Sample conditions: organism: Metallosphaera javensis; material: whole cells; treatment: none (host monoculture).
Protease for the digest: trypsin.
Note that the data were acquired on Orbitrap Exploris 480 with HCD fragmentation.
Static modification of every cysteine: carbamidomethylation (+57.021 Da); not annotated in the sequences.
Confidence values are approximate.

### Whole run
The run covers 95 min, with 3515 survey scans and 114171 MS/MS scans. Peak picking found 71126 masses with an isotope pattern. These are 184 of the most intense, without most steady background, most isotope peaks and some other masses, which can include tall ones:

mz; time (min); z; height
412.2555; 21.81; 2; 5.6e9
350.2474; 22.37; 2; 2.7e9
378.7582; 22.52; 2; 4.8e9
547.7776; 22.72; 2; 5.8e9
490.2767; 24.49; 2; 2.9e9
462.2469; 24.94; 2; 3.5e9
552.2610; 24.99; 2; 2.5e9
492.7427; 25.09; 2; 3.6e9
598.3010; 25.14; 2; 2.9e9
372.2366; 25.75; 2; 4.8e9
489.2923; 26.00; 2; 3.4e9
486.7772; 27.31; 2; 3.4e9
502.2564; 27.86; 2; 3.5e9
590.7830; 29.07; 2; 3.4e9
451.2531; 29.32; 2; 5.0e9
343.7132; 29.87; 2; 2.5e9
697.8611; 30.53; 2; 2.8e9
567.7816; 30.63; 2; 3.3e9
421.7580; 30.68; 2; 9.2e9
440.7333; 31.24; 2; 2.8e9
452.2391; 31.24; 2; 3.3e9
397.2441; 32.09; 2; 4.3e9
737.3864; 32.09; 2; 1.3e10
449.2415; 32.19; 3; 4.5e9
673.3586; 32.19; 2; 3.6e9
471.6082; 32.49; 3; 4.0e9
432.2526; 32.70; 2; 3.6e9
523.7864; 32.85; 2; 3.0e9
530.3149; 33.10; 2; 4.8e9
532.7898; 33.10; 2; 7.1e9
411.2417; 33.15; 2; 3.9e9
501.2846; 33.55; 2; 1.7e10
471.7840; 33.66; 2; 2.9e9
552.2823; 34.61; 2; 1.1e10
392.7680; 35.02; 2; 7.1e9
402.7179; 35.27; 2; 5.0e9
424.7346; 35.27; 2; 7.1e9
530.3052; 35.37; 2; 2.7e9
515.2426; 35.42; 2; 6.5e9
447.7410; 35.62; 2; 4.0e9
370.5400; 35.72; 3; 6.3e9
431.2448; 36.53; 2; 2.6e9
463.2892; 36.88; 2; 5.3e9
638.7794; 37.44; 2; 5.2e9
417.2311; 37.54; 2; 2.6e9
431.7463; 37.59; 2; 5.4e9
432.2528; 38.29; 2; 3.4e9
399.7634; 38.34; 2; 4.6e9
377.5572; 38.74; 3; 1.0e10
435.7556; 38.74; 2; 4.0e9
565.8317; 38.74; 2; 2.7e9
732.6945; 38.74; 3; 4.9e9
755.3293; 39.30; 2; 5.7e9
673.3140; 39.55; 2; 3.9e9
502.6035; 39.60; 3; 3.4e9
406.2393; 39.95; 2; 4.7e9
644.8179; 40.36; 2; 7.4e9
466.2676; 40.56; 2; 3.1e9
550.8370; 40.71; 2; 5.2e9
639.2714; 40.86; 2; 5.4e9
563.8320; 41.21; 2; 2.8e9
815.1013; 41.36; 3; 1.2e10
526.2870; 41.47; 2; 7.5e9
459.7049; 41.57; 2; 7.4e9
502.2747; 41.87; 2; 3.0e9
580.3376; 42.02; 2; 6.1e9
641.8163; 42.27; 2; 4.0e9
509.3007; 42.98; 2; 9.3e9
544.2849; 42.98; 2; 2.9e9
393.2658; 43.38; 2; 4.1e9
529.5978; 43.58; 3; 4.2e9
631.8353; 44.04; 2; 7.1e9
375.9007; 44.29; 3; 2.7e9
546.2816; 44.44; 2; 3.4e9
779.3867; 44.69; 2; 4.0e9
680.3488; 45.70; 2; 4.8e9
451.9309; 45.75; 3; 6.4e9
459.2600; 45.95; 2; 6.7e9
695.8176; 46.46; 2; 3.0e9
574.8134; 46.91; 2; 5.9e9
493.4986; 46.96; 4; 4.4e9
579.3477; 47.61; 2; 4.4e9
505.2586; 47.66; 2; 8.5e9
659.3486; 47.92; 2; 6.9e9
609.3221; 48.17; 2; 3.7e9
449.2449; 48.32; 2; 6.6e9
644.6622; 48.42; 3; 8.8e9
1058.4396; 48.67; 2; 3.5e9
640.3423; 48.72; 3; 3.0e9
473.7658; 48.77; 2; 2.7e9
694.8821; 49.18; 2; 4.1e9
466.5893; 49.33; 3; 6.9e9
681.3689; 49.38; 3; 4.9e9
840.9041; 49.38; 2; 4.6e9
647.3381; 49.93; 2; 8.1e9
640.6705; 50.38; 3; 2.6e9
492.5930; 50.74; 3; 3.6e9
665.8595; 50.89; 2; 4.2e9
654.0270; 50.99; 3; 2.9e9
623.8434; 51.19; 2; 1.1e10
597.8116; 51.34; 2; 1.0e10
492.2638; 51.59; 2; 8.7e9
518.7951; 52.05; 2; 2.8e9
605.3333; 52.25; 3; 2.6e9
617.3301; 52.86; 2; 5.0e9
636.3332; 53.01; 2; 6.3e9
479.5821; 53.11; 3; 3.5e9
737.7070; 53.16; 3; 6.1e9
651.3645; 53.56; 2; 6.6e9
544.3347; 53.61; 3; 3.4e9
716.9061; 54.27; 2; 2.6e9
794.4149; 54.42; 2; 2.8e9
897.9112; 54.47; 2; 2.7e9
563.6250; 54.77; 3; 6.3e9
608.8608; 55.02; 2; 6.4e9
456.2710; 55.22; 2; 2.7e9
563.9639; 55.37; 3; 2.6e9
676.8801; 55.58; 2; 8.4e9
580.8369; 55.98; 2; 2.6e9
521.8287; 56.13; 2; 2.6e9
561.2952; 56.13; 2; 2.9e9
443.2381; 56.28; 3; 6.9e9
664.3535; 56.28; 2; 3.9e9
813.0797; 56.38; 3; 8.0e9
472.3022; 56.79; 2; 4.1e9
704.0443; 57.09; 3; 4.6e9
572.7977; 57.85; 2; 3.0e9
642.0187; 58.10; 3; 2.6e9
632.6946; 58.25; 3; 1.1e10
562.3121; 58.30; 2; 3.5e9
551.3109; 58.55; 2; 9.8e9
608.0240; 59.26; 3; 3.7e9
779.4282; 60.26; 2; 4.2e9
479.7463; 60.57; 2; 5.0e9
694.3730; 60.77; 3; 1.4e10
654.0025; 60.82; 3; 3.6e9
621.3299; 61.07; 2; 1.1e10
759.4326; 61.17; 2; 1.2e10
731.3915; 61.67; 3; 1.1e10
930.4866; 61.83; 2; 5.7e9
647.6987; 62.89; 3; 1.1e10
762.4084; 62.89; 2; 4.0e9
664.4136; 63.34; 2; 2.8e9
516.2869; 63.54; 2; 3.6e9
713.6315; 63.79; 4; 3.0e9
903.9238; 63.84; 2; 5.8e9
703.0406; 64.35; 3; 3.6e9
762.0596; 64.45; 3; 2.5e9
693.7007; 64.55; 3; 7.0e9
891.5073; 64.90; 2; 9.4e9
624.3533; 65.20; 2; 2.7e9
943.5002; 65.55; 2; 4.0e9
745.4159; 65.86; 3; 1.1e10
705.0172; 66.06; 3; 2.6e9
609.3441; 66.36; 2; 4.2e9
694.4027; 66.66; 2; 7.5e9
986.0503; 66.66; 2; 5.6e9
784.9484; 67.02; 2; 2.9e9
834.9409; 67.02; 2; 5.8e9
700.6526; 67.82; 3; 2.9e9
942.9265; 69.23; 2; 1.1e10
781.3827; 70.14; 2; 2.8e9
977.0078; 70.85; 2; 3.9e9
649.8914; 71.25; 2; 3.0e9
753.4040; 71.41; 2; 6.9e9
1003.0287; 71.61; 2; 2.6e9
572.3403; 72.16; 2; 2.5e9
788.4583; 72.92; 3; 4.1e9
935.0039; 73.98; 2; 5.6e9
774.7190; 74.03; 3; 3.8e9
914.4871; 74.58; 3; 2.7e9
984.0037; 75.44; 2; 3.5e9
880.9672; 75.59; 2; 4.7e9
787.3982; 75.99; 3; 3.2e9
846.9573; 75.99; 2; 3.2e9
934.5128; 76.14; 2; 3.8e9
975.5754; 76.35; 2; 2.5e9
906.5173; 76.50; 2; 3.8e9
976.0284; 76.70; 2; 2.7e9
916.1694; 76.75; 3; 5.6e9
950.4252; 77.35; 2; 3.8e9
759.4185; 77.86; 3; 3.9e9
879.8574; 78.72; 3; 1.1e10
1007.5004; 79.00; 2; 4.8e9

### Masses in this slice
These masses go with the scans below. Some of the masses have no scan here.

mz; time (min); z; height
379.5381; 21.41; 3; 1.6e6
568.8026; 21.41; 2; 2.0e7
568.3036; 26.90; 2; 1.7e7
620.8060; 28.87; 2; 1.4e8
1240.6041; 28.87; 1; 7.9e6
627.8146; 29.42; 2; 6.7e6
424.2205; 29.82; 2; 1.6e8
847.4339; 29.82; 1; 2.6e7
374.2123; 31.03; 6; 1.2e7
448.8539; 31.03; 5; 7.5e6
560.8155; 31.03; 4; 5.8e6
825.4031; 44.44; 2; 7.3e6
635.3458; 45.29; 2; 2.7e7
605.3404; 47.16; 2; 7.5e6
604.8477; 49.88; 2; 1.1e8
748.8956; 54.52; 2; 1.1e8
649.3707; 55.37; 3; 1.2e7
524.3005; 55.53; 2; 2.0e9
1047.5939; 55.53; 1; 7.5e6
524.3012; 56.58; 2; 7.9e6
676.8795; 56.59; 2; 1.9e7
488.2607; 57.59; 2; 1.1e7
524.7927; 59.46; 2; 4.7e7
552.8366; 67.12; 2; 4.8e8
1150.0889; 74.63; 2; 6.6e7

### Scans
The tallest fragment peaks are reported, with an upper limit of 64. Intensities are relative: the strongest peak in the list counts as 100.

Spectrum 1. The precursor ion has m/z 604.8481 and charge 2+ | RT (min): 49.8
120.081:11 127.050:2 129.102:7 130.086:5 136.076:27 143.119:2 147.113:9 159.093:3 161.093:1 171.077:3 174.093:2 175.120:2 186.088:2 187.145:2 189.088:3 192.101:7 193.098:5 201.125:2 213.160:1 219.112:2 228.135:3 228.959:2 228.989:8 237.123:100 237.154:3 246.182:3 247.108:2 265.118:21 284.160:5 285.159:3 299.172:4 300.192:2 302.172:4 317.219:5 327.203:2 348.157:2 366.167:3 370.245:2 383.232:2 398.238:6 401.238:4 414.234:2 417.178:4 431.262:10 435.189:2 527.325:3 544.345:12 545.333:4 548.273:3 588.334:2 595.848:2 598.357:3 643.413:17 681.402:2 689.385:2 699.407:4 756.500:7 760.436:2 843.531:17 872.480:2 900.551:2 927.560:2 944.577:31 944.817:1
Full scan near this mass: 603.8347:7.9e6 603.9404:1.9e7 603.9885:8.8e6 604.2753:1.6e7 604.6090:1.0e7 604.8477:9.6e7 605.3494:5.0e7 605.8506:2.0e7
Candidate peptides: {"TYTSIVLNAVK": 0.99}
Marked peaks: 237.123 (a2) | 944.577 (y9) | 136.076 (imm. Y) | 265.118 (b2) | 643.413 (y6) | 843.531 (y8) | 544.345 (y5) | 431.262 (y4) | 147.113 (y1) | 756.500 (y7) | 129.102 (y1-H2O) | 398.238 (internal-VLNA) | 130.086 (y1-NH3) | 317.219 (y3) | 284.160 (internal-TSI-H2O) | 299.172 (internal-LNA) | 401.238 (internal-TSIV) | 302.172 (internal-TSI) | 171.077 (internal-TS-H2O) | 246.182 (y2) | 285.159 (internal-NAV) | 548.273 (b5-H2O) | 527.325 (y5-NH3) | 189.088 (internal-TS) | 366.167 (b3) | 228.135 (internal-LN) | 435.189 (b4-H2O) | 414.234 (y4-NH3) | 201.125 (internal-SI) | 348.157 (b3-H2O) | 247.108 (b2-H2O) | 300.192 (y3-NH3) | 595.848 (p-H2O++) | 927.560 (y9-NH3) | 327.203 (internal-VLN) | 186.088 (internal-NA) | 213.160 (internal-IV) | 161.093 (internal-TS-CO)

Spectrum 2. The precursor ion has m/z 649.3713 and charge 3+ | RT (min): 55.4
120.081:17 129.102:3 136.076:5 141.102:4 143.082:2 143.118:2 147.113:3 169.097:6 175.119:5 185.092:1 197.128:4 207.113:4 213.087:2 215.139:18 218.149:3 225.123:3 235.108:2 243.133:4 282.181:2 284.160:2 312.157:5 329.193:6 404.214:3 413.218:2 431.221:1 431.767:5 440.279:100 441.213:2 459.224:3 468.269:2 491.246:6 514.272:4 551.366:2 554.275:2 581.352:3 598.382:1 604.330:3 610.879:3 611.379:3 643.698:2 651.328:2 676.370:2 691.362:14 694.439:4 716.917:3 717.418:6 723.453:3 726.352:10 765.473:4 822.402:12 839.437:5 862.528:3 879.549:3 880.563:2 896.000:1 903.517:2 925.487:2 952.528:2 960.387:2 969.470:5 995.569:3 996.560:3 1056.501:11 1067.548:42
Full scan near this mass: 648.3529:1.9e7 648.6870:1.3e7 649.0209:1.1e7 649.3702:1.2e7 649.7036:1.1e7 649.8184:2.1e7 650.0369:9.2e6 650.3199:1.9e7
Candidate peptides: {"AATNRPDIIDPALLRPGR": 0.50, "AATNRPDILDPALLRPGR": 0.50}
Leucine and isoleucine cannot be told apart here.
Marked peaks (top candidate): 440.279 (y8++) | 1067.548 (b10) | 726.352 (b7) | 329.193 (y3) | 169.097 (internal-PA) | 717.418 (y13++ isotope) | 431.767 (y8-NH3++) | 839.437 (b8) | 175.119 (y1) | 694.439 (y6-NH3) | 141.102 (internal-PA-CO) | 765.473 (y7-NH3) | 514.272 (b5) | 862.528 (y8-NH3) | 716.917 (y13++) | 581.352 (y5-NH3) | 611.379 (y11++ isotope) | 879.549 (y8) | 610.879 (y11++) | 143.082 (b2) | 551.366 (internal-PALLR) | 282.181 (internal-PAL) | 952.528 (b9) | 213.087 (internal-PD) | 643.698 (p-NH3+++) | 468.269 (y4-NH3) | 185.092 (internal-PD-CO) | 598.382 (y5)

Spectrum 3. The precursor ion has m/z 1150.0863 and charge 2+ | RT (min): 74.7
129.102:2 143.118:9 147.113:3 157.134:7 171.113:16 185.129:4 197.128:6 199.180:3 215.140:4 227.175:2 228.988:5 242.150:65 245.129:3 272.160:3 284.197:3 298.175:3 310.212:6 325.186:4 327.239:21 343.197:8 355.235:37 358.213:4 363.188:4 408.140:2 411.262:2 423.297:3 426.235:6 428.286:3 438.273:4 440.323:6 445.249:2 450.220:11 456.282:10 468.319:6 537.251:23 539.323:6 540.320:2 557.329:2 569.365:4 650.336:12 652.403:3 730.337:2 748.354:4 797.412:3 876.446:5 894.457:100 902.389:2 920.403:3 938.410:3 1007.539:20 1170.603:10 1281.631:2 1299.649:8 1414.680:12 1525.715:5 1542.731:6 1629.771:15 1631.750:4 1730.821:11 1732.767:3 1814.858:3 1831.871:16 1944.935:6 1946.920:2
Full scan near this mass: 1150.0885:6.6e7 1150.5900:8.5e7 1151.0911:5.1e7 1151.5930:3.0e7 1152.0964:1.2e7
Candidate peptides: {"GLAIITTSQDEYLPFLSSSEK": 0.99}
Marked peaks: 894.457 (y8) | 242.150 (b3) | 355.235 (b4) | 537.251 (y5) | 327.239 (a4) | 1007.539 (y9) | 171.113 (b2) | 1831.871 (y16) | 1629.771 (y14) | 650.336 (y6) | 1414.680 (y12) | 1730.821 (y15) | 450.220 (y4) | 1170.603 (y10) | 143.118 (a2) | 1299.649 (y11) | 157.134 (internal-LA-CO) | 468.319 (b5) | 1542.731 (y13) | 197.128 (internal-IT-H2O) | 440.323 (a5) | 1944.935 (y17) | 876.446 (y8-H2O) | 1525.715 (y13-NH3) | 363.188 (y3) | 185.129 (internal-LA) | 215.140 (internal-IT) | 358.213 (internal-LPF) | 569.365 (b6) | 797.412 (y7) | 652.403 (b7-H2O) | 245.129 (internal-PF) | 147.113 (y1) | 199.180 (internal-II-CO) | 1281.631 (y11-H2O) | 408.140 (internal-DEY) | 129.102 (y1-H2O) | 227.175 (internal-II)

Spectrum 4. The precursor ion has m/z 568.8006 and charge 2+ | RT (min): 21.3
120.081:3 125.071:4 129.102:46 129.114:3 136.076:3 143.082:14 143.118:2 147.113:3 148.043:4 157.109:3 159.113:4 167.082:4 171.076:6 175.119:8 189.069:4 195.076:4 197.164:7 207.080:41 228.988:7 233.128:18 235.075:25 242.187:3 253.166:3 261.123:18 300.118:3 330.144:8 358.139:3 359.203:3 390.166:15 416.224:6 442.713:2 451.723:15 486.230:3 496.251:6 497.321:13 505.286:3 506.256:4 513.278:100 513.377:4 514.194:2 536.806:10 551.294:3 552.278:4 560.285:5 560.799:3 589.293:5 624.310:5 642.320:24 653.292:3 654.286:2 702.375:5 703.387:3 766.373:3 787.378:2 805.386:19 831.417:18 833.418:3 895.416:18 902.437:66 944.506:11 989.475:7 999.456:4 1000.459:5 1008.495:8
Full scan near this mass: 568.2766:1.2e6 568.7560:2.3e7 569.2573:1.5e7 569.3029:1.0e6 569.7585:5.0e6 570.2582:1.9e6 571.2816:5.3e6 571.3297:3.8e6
Candidate peptides: {"KIELM[Oxidation]ETTR": 0.90}
Marked peaks: 831.417 (y7-CH4SO) | 895.416 (y7) | 944.506 (y8-CH4SO) | 536.806 (p-CH4SO++) | 1008.495 (y8) | 175.119 (y1) | 702.375 (y6-CH4SO) | 560.285 (p-NH3++) | 589.293 (y5-CH4SO) | 506.256 (y4) | 766.373 (y6) | 157.109 (y1-H2O) | 242.187 (b2) | 129.114 (imm. R) | 653.292 (y5) | 359.203 (y3-H2O)

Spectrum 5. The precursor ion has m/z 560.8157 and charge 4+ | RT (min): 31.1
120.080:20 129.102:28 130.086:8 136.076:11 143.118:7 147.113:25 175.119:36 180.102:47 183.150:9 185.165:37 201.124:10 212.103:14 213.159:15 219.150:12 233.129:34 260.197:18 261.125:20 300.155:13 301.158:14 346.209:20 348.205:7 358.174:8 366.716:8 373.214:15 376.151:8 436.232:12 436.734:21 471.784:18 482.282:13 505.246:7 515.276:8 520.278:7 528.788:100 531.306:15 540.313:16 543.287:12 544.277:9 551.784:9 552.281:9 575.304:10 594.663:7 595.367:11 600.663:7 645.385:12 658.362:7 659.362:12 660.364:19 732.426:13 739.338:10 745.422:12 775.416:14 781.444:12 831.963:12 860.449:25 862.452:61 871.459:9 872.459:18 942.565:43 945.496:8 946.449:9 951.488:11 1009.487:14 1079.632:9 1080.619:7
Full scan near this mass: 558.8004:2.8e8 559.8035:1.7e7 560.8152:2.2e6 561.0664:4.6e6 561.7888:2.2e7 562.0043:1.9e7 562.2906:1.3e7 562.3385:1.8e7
Candidate peptides: {"IVVEHTSANPIHPLHIGHLR": 0.99}
Marked peaks: 942.565 (y8) | 185.165 (a2) | 175.119 (y1) | 233.129 (y4-NH3++) | 471.784 (y8++) | 540.313 (y9++) | 213.159 (b2) | 482.282 (y4) | 732.426 (y6) | 645.385 (y11++) | 781.444 (y14++) | 831.963 (y15++) | 951.488 (b9) | 595.367 (y5) | 1079.632 (y9) | 366.716 (y6++) | 348.205 (internal-PIH) | 600.663 (y16+++)
Apparently also in the isolation window: IM[Oxidation]STVADELK (2+, m/z 561.79): 147.113 (y1) | 260.197 (y2) | 261.125 (b2) | 575.304 (y5) | 775.416 (y7) | 862.452 (y8) | 1009.487 (y9)

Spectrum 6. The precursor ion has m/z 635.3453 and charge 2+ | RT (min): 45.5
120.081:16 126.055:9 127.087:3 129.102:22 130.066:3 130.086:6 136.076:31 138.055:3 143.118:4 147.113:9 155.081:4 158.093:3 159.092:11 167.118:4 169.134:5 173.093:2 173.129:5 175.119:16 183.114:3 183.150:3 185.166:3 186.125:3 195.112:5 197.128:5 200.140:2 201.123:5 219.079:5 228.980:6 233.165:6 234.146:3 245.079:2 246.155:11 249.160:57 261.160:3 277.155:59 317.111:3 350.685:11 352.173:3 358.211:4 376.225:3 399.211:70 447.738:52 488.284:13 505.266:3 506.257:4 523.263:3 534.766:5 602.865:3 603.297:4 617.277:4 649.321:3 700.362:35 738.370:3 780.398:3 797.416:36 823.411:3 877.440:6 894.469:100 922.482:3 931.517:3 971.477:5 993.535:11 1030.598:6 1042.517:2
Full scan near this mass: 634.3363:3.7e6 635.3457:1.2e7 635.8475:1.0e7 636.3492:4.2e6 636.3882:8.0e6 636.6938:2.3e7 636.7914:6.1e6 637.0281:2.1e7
Candidate peptides: no peptide assigned

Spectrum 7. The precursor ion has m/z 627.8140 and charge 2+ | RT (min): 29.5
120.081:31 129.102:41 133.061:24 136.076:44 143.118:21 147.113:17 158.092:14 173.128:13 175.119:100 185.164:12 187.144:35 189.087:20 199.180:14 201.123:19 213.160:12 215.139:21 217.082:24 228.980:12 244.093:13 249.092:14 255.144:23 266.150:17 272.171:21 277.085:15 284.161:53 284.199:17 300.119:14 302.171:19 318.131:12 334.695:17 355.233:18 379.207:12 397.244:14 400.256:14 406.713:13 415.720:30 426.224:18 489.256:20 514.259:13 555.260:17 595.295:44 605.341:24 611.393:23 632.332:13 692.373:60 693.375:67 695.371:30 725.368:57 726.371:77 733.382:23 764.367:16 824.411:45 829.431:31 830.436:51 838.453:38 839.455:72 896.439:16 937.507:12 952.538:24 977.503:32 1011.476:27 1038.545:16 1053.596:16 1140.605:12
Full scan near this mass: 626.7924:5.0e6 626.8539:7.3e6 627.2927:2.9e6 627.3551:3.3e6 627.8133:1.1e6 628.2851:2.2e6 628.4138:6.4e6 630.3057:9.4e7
Candidate peptides: none found

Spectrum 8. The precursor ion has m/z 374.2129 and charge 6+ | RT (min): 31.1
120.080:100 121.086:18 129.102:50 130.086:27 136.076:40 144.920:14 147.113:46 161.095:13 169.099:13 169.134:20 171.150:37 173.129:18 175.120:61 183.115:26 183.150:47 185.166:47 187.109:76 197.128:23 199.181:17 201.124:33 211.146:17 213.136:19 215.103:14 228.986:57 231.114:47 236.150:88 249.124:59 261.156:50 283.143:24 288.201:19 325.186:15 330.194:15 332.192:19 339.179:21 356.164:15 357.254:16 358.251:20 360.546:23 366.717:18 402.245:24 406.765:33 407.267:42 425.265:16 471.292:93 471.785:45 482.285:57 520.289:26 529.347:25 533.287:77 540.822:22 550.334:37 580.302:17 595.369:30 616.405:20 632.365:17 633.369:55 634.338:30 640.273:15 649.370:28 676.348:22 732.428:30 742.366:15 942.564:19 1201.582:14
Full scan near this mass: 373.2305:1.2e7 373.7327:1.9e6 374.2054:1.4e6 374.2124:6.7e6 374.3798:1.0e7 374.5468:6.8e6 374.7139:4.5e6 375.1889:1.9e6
The same neutral mass as scan 5, at another charge and at about the same time. Recurring here: that scan's y1, y4, y5, y6, y6++, y8 and y8++.
Candidate peptides: {"IVVEHTSANPIHPLHIGHLR": 0.90}
Marked peaks: 175.120 (y1) | 482.285 (y4) | 185.166 (a2) | 471.785 (y8++) | 732.428 (y6) | 595.369 (y5) | 360.546 (y9+++) | 213.136 (y3++) | 288.201 (y2) | 942.564 (y8) | 366.717 (y6++) | 425.265 (y3)

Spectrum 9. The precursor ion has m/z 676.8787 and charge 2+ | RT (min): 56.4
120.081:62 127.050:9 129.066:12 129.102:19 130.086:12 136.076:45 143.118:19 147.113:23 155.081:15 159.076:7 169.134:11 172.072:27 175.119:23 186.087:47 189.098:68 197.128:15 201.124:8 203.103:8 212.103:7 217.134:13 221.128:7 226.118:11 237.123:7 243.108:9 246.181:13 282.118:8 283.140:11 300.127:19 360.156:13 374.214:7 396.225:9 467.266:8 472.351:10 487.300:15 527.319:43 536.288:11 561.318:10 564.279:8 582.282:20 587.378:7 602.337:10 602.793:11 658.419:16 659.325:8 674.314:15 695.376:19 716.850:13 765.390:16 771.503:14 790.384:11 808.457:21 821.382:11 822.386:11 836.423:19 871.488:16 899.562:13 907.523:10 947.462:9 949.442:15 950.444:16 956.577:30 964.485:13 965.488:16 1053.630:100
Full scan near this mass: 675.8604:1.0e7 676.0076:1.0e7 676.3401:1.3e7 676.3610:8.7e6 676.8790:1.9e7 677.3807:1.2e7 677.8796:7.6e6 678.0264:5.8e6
Candidate peptides: {"GGGQPGGALADLIVK": 0.99}
Marked peaks: 1053.630 (y11) | 186.087 (internal-GGA) | 527.319 (y11++) | 956.577 (y10) | 172.072 (b3) | 147.113 (y1) | 300.127 (b4) | 129.102 (y1-H2O) | 658.419 (y6) | 771.503 (y7) | 246.181 (y2) | 899.562 (y9) | 130.086 (y1-NH3) | 283.140 (internal-GQP) | 472.351 (y4) | 243.108 (internal-GGQ) | 396.225 (internal-PGGAL) | 282.118 (b4-H2O) | 587.378 (y5) | 212.103 (internal-PGG)

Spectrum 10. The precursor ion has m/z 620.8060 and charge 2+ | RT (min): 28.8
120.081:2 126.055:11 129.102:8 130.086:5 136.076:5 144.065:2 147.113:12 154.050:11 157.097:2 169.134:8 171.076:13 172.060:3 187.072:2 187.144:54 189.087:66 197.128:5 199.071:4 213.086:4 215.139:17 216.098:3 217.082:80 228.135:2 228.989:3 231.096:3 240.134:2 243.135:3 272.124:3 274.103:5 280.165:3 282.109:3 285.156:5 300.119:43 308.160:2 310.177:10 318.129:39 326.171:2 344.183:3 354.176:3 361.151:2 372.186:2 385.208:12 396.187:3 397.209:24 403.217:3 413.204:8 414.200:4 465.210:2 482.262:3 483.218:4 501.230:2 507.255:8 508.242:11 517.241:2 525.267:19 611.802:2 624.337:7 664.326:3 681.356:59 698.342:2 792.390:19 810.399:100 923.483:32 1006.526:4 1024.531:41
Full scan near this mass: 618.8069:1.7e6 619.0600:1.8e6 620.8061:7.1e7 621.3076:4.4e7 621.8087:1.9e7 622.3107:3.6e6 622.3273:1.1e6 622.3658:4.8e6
Candidate peptides: {"SETIEGVQSYK": 0.99}
Marked peaks: 810.399 (y7) | 217.082 (b2) | 189.087 (a2) | 681.356 (y6) | 187.144 (internal-TI-CO) | 300.119 (b3-H2O) | 1024.531 (y9) | 318.129 (b3) | 923.483 (y8) | 397.209 (y3) | 792.390 (y7-H2O) | 525.267 (y4) | 215.139 (internal-TI) | 147.113 (y1) | 508.242 (y4-NH3) | 310.177 (y2) | 129.102 (y1-H2O) | 413.204 (b4-H2O) | 507.255 (y4-H2O) | 624.337 (y5) | 197.128 (internal-TI-H2O) | 136.076 (imm. Y) | 130.086 (y1-NH3) | 285.156 (internal-GVQ) | 414.200 (internal-EGVQ) | 1006.526 (y9-H2O) | 199.071 (b2-H2O) | 213.086 (internal-ET-H2O) | 243.135 (internal-IE) | 216.098 (internal-QS) | 344.183 (internal-ETI) | 664.326 (y6-NH3) | 231.096 (internal-ET) | 698.342 (b7-H2O) | 228.135 (internal-VQ) | 157.097 (internal-GV) | 326.171 (internal-ETI-H2O) | 372.186 (internal-GVQS) | 611.802 (p-H2O++) | 187.072 (internal-EG)

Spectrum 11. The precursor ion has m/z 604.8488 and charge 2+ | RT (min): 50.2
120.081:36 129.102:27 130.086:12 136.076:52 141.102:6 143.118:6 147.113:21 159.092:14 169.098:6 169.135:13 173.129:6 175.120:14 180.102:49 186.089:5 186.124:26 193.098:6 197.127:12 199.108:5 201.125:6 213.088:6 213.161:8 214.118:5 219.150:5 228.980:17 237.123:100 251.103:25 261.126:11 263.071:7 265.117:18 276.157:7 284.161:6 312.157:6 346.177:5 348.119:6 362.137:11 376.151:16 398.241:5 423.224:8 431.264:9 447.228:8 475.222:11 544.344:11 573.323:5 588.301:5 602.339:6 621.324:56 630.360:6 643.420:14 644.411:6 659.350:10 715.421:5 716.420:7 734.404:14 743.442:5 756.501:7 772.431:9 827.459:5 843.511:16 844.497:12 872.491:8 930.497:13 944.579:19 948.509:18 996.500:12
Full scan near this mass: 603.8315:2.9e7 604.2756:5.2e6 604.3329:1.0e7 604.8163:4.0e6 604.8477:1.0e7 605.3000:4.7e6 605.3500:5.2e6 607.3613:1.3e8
Same precursor as scan 1 and at about the same time. Recurring here: scan 1's b2, y1, y4, y5, y6, y7 and y9.
Candidate peptides: {"TYTSIVLNAVK": 0.99}
Marked peaks: 237.123 (a2) | 136.076 (imm. Y) | 129.102 (y1-H2O) | 147.113 (y1) | 944.579 (y9) | 265.117 (b2) | 643.420 (y6) | 130.086 (y1-NH3) | 544.344 (y5) | 431.264 (y4) | 756.501 (y7) | 398.241 (internal-VLNA)

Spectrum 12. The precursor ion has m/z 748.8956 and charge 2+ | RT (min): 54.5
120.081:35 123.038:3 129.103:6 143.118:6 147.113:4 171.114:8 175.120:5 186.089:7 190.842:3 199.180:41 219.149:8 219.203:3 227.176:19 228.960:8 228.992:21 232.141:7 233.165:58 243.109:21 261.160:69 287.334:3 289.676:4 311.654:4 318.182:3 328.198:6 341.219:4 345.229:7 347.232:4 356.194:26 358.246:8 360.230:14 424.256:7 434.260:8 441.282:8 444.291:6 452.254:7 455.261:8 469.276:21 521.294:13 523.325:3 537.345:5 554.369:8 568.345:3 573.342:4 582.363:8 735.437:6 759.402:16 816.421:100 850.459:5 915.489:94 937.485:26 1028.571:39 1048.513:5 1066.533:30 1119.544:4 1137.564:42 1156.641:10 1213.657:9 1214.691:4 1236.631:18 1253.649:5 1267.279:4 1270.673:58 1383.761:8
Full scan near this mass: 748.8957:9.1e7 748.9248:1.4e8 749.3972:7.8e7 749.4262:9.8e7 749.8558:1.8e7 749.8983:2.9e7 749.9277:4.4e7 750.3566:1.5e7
Candidate peptides: {"LFVAESDTLSSLSK": 0.99}
Marked peaks: 261.160 (b2) | 233.165 (a2) | 1137.564 (y11) | 120.081 (imm. F) | 1066.533 (y10) | 937.485 (y9) | 1236.631 (y12) | 360.230 (b3) | 521.294 (y5) | 434.260 (y4) | 735.437 (y7) | 129.103 (y1-H2O) | 850.459 (y8) | 1048.513 (y10-H2O) | 347.232 (y3) | 1119.544 (y11-H2O) | 147.113 (y1) | 318.182 (internal-FVA)
Apparently also in the isolation window: ILGGQIVGGEEVLGR (2+, m/z 748.92): 175.120 (y1) | 227.176 (b2) | 232.141 (y2) | 341.219 (b4) | 444.291 (y4) | 469.276 (b5) | 582.363 (b6) | 759.402 (y7) | 816.421 (y8) | 915.489 (y9) | 1028.571 (y10) | 1156.641 (y11) | 1213.657 (y12) | 1270.673 (y13) | 1383.761 (y14)

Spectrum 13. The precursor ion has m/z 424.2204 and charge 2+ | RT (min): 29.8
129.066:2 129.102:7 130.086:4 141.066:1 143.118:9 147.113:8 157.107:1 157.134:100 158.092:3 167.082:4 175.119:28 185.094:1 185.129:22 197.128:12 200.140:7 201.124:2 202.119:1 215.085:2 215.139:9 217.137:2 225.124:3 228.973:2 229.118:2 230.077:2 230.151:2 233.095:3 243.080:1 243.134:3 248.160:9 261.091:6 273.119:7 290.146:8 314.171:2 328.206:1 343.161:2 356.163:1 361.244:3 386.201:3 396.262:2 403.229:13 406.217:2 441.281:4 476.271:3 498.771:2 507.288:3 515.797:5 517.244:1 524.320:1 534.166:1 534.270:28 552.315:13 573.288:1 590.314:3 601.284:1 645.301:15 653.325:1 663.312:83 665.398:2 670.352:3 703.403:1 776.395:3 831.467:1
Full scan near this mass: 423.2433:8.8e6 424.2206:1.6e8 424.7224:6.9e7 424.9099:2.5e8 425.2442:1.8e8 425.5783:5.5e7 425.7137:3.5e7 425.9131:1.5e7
Candidate peptides: {"AIEMIDR": 0.99}
Marked peaks: 157.134 (a2) | 663.312 (y5) | 534.270 (y4) | 175.119 (y1) | 185.129 (b2) | 645.301 (y5-H2O) | 403.229 (y3) | 215.139 (internal-IE-CO) | 290.146 (y2) | 273.119 (y2-NH3) | 261.091 (internal-EM) | 243.134 (internal-IE) | 233.095 (internal-EM-CO) | 225.124 (internal-IE-H2O) | 158.092 (y1-NH3) | 386.201 (y3-NH3) | 776.395 (y6) | 229.118 (internal-ID) | 314.171 (b3) | 201.124 (internal-ID-CO) | 517.244 (y4-NH3) | 157.107 (y1-H2O) | 243.080 (internal-EM-H2O)

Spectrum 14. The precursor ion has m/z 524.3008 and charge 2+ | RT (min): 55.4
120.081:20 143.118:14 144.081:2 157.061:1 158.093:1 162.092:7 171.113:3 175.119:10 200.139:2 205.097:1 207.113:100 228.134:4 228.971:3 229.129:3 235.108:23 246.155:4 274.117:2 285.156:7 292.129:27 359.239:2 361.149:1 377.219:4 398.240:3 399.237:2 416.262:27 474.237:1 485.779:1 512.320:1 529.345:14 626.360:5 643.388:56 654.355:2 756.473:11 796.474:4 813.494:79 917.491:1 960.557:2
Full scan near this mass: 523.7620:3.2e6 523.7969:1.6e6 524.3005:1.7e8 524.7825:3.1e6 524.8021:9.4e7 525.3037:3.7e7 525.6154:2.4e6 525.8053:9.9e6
Candidate peptides: {"SFGINLGLAR": 0.99}
Marked peaks: 207.113 (a2) | 813.494 (y8) | 643.388 (y6) | 416.262 (y4) | 292.129 (b3) | 235.108 (b2) | 120.081 (imm. F) | 143.118 (internal-GI-CO) | 529.345 (y5) | 756.473 (y7) | 175.119 (y1) | 285.156 (internal-GIN) | 626.360 (y6-NH3) | 796.474 (y8-NH3) | 246.155 (y2) | 228.134 (internal-IN) | 229.129 (y2-NH3) | 171.113 (internal-GI) | 398.240 (internal-GINL) | 399.237 (y4-NH3) | 359.239 (y3) | 200.139 (internal-IN-CO) | 960.557 (y9) | 274.117 (b3-H2O) | 205.097 (internal-FG) | 158.093 (y1-NH3) | 512.320 (y5-NH3)

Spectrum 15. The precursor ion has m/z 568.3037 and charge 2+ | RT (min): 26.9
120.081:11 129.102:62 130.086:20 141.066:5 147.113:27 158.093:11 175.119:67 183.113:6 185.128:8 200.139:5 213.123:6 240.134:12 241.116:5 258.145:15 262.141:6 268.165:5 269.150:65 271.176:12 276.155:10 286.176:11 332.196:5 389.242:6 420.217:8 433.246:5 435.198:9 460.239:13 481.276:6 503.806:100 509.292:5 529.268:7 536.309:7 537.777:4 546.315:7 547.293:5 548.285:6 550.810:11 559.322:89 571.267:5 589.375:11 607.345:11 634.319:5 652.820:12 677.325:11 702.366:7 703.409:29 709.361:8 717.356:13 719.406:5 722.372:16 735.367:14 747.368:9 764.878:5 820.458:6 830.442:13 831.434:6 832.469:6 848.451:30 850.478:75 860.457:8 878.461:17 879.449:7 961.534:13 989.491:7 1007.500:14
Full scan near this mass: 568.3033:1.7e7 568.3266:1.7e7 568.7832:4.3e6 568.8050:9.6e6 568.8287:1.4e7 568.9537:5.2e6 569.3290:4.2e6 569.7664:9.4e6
Candidate peptides: {"KEGVS[Formyl]AFLEK": 0.90}
Marked peaks: 129.102 (y1-H2O) | 147.113 (y1) | 130.086 (y1-NH3) | 878.461 (y8) | 722.372 (y6) | 258.145 (b2) | 1007.500 (y9) | 240.134 (b2-H2O) | 120.081 (imm. F) | 607.345 (y5) | 276.155 (y2) | 747.368 (b7) | 860.457 (b8) | 989.491 (b9) | 529.268 (b5) | 536.309 (y4) | 389.242 (y3) | 241.116 (b2-NH3)

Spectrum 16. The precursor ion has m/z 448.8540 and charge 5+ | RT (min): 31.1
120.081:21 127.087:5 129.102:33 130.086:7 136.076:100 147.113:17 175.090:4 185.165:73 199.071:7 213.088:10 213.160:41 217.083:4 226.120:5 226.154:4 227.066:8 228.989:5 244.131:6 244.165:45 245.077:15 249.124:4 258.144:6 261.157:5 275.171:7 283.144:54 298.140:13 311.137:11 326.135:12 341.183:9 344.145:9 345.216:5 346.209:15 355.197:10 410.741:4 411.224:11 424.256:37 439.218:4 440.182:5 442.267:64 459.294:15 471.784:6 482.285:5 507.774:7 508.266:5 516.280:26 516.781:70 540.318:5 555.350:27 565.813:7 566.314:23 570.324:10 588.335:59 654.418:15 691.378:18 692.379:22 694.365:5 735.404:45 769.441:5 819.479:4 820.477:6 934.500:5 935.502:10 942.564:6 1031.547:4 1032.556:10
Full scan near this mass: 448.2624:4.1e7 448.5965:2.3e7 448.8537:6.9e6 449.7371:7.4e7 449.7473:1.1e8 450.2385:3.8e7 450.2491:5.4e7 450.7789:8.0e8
The same neutral mass as scan 5, in a different charge state and at about the same time. The peaks in common include scan 5's b2, y4, y8, y8++ and y9++.
Candidate peptides: {"IVVEHTSANPIHPLHIGHLR": 0.60}
Marked peaks: 185.165 (a2) | 588.335 (y10-NH3++) | 213.160 (b2) | 942.564 (y8) | 471.784 (y8++) | 540.318 (y9++) | 482.285 (y4)
Apparently also in the isolation window: YFEIAQK (2+, m/z 449.74): 147.113 (y1) | 275.171 (y2) | 311.137 (b2) | 346.209 (y3) | 440.182 (b3) | 459.294 (y4) | 735.404 (y6)

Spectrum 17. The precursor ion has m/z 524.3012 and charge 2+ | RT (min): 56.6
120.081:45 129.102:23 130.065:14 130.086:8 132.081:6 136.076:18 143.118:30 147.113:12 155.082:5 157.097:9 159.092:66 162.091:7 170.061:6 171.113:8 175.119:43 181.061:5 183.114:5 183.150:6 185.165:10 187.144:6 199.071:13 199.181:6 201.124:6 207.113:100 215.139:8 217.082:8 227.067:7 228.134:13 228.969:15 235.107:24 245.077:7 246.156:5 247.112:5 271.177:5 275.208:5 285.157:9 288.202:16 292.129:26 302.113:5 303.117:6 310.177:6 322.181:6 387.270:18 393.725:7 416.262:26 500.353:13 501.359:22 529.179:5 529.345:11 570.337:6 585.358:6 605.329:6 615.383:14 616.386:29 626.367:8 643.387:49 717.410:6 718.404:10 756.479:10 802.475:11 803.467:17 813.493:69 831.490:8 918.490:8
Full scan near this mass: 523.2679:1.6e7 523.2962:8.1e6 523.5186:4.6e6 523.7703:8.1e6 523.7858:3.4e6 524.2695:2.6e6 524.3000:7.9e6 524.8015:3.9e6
The same precursor as scan 14. The peaks in common include scan 14's b3, y1, y2, y4, y5, y6, y7 and y8.
Candidate peptides: {"SFGINLGLAR": 0.99}
Marked peaks: 207.113 (a2) | 813.493 (y8) | 643.387 (y6) | 120.081 (imm. F) | 175.119 (y1) | 143.118 (internal-GI-CO) | 292.129 (b3) | 416.262 (y4) | 235.107 (b2) | 228.134 (internal-IN) | 529.345 (y5) | 756.479 (y7) | 285.157 (internal-GIN) | 626.367 (y6-NH3) | 171.113 (internal-GI) | 246.156 (y2)

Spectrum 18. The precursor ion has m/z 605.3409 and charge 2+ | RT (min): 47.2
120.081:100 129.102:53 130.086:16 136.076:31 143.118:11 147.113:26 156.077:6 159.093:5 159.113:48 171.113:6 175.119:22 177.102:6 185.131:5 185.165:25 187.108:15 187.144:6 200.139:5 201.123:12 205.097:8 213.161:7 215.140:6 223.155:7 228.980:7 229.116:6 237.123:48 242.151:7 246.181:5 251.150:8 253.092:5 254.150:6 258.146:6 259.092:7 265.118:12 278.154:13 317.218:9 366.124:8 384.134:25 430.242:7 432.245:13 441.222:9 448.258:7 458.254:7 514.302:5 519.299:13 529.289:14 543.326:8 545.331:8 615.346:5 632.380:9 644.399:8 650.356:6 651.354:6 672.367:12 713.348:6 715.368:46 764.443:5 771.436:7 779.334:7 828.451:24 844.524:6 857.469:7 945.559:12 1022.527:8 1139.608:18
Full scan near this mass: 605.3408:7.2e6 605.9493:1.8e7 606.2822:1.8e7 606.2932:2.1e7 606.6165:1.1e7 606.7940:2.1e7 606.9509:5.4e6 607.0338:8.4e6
Compared with scan 11, this peptide measures about 0.98 Da heavier. Recurring here: scan 11's b2 and y1. Shifted by that mass: scan 11's y4 to 432.245, y5 to 545.331, y6 to 644.399, y9 to 945.559.
Candidate peptides: {"TYTSIVLN[Deamidated]AVK": 0.99}
Marked peaks: 129.102 (y1-H2O) | 237.123 (a2) | 136.076 (imm. Y) | 147.113 (y1) | 130.086 (y1-NH3) | 432.245 (y4) | 945.559 (y9) | 265.118 (b2) | 317.218 (y3) | 644.399 (y6) | 545.331 (y5) | 246.181 (y2)

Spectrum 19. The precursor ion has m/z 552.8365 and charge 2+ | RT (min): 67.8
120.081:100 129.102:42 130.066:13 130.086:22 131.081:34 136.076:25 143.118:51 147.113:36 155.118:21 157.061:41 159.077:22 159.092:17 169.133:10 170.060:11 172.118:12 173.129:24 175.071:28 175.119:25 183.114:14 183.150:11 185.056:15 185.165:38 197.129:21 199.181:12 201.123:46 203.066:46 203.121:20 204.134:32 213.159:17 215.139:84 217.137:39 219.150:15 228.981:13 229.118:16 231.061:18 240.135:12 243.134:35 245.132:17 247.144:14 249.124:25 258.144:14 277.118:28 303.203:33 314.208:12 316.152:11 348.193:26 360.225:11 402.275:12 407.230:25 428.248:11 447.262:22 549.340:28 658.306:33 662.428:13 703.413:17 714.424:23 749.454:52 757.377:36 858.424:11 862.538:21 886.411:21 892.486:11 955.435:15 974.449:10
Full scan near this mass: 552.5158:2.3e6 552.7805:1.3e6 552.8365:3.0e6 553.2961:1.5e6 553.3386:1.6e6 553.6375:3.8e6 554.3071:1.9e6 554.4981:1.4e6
Candidate peptides: {"ELISIFVVGK": 0.99}
Marked peaks: 120.081 (imm. F) | 215.139 (a2) | 749.454 (y7) | 129.102 (y1-H2O) | 147.113 (y1) | 243.134 (b2) | 303.203 (y3) | 204.134 (y2) | 549.340 (y5) | 348.193 (internal-SIF) | 447.262 (internal-SIFV) | 130.086 (y1-NH3) | 862.538 (y8) | 703.413 (b6) | 662.428 (y6) | 402.275 (y4) | 314.208 (internal-LIS)

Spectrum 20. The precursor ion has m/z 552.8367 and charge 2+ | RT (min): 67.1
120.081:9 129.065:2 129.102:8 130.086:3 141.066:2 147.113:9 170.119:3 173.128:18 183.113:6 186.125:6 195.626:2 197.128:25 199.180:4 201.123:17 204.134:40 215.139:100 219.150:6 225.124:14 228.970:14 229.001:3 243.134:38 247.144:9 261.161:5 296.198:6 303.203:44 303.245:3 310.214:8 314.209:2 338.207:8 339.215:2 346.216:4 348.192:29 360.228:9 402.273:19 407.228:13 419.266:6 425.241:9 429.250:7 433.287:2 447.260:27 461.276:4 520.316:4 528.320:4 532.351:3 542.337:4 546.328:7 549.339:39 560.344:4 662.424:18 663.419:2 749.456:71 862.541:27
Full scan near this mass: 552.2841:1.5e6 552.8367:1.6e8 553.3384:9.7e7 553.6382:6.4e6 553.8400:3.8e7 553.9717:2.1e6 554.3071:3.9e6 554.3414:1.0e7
The same precursor as scan 19. The peaks in common include that scan's y1, y2, y3, y4, y5, y6, y7 and y8.
Candidate peptides: {"ELISIFVVGK": 0.99}
Marked peaks: 215.139 (a2) | 749.456 (y7) | 303.203 (y3) | 204.134 (y2) | 549.339 (y5) | 243.134 (b2) | 348.192 (internal-SIF) | 447.260 (internal-SIFV) | 862.541 (y8) | 402.273 (y4) | 662.424 (y6) | 173.128 (internal-IS-CO) | 201.123 (internal-IS) | 225.124 (b2-H2O) | 120.081 (imm. F) | 425.241 (b4-H2O) | 360.228 (internal-IFV) | 247.144 (internal-FV) | 147.113 (y1) | 129.102 (y1-H2O) | 338.207 (b3-H2O) | 296.198 (internal-LIS-H2O) | 186.125 (y2-H2O) | 183.113 (internal-IS-H2O) | 219.150 (internal-FV-CO) | 261.161 (internal-IF) | 461.276 (internal-ISIF) | 130.086 (y1-NH3) | 314.209 (internal-LIS)

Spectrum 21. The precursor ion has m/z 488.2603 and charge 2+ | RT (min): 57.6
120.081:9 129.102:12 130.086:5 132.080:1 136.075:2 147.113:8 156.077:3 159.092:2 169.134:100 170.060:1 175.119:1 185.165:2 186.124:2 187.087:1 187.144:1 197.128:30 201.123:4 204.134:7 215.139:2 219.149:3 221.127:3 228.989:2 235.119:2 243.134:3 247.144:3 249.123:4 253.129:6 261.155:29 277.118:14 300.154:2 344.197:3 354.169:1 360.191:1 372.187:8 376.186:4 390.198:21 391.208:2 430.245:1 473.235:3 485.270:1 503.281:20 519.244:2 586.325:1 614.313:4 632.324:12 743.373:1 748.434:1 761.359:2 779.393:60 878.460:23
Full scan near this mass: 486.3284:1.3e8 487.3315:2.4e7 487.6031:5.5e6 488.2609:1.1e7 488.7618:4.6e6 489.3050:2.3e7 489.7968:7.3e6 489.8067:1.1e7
Candidate peptides: {"PVFELEGGK": 0.99}
Marked peaks: 169.134 (a2) | 779.393 (y7) | 197.128 (b2) | 261.155 (y3) | 878.460 (y8) | 390.198 (y4) | 503.281 (y5) | 277.118 (internal-FE) | 632.324 (y6) | 129.102 (y1-H2O) | 120.081 (imm. F) | 372.187 (y4-H2O) | 147.113 (y1) | 204.134 (y2) | 130.086 (y1-NH3) | 614.313 (y6-H2O) | 249.123 (internal-FE-CO) | 376.186 (internal-VFE) | 247.144 (internal-VF) | 243.134 (internal-EL) | 344.197 (b3) | 473.235 (b4) | 219.149 (internal-VF-CO) | 186.124 (y2-H2O) | 519.244 (internal-FELE) | 215.139 (internal-EL-CO) | 300.154 (internal-LEG) | 187.087 (y4-NH3++) | 586.325 (b5) | 485.270 (y5-H2O)

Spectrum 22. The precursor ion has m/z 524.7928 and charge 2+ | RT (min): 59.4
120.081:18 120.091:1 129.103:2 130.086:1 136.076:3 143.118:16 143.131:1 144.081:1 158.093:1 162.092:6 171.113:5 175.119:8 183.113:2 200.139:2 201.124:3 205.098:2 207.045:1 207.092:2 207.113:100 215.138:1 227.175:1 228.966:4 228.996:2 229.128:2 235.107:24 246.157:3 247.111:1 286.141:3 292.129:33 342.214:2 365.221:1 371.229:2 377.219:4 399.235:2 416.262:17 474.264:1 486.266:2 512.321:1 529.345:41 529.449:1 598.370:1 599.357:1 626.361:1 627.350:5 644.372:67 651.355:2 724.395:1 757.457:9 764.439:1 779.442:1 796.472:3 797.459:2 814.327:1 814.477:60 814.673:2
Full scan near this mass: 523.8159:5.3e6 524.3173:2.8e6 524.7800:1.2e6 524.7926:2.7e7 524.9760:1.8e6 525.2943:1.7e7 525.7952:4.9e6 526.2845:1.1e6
Compared with scan 17, this peptide measures about 0.98 Da heavier. Shared peaks include scan 17's b2, b3, y1, y2, y4 and y5. Shifted by that mass: that scan's y6 to 644.372, y7 to 757.457, y8 to 814.477.
Candidate peptides: {"SFGIN[Deamidated]LGLAR": 0.99}
Marked peaks: 207.113 (a2) | 644.372 (y6) | 814.477 (y8) | 529.345 (y5) | 292.129 (b3) | 235.107 (b2) | 120.081 (imm. F) | 416.262 (y4) | 143.118 (internal-GI-CO) | 757.457 (y7) | 175.119 (y1) | 171.113 (internal-GI) | 627.350 (y6-NH3) | 286.141 (internal-GIN[Deamidated]) | 246.157 (y2) | 399.235 (y4-NH3) | 229.128 (y2-NH3) | 342.214 (y3-NH3) | 205.098 (internal-FG) | 512.321 (y5-NH3) | 158.093 (y1-NH3)

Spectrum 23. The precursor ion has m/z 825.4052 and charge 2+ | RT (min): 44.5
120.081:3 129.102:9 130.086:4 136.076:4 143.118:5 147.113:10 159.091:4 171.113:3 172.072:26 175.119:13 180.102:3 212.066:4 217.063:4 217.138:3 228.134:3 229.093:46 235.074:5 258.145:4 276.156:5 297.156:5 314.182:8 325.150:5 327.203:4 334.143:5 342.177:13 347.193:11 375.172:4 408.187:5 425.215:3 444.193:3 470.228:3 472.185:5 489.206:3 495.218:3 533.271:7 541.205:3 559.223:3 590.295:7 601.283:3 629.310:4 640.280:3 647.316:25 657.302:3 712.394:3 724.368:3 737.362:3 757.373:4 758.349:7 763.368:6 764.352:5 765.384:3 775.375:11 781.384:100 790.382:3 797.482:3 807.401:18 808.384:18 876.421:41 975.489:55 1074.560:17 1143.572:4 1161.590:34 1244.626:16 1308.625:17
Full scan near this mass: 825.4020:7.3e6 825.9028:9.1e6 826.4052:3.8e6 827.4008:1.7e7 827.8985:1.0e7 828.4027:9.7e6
Candidate peptides: {"NGGIMSLVTQGGWAEK selected as M+2": 0.90}
Marked peaks: 975.489 (y9) | 229.093 (b3) | 876.421 (y8) | 172.072 (b2) | 647.316 (y6) | 342.177 (b4) | 347.193 (y3) | 775.375 (y7) | 147.113 (y1) | 129.102 (y1-H2O) | 314.182 (a4) | 533.271 (y4) | 758.349 (y7-NH3) | 590.295 (y5) | 325.150 (b4-NH3) | 276.156 (y2) | 143.118 (internal-GI-CO) | 258.145 (y2-H2O) | 130.086 (y1-NH3) | 629.310 (y6-H2O) | 212.066 (b3-NH3) | 159.091 (imm. W) | 228.134 (internal-GGI) | 171.113 (internal-GI)

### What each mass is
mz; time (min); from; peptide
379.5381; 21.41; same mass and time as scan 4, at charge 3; KIELM[Oxidation]ETTR
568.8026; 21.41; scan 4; KIELM[Oxidation]ETTR
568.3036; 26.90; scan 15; KEGVS[Formyl]AFLEK
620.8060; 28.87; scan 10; SETIEGVQSYK
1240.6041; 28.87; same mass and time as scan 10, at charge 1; SETIEGVQSYK
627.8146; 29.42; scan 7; unassigned
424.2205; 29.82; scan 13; AIEMIDR
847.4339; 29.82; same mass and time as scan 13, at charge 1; AIEMIDR
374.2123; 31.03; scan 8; IVVEHTSANPIHPLHIGHLR
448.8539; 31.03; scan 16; IVVEHTSANPIHPLHIGHLR (uncertain)
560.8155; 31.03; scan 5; IVVEHTSANPIHPLHIGHLR
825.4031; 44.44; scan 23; NGGIMSLVTQGGWAEK selected as M+2
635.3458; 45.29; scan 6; unassigned
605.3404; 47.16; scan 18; TYTSIVLN[Deamidated]AVK
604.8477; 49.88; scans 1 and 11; TYTSIVLNAVK
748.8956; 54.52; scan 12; LFVAESDTLSSLSK
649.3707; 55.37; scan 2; AATNRPDIIDPALLRPGR (I or L uncertain)
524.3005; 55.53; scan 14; SFGINLGLAR
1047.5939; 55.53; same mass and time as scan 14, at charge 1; SFGINLGLAR
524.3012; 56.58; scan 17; SFGINLGLAR
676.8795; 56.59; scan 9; GGGQPGGALADLIVK
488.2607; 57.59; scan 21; PVFELEGGK
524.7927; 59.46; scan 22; SFGIN[Deamidated]LGLAR
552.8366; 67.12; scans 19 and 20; ELISIFVVGK
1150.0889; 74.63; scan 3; GLAIITTSQDEYLPFLSSSEK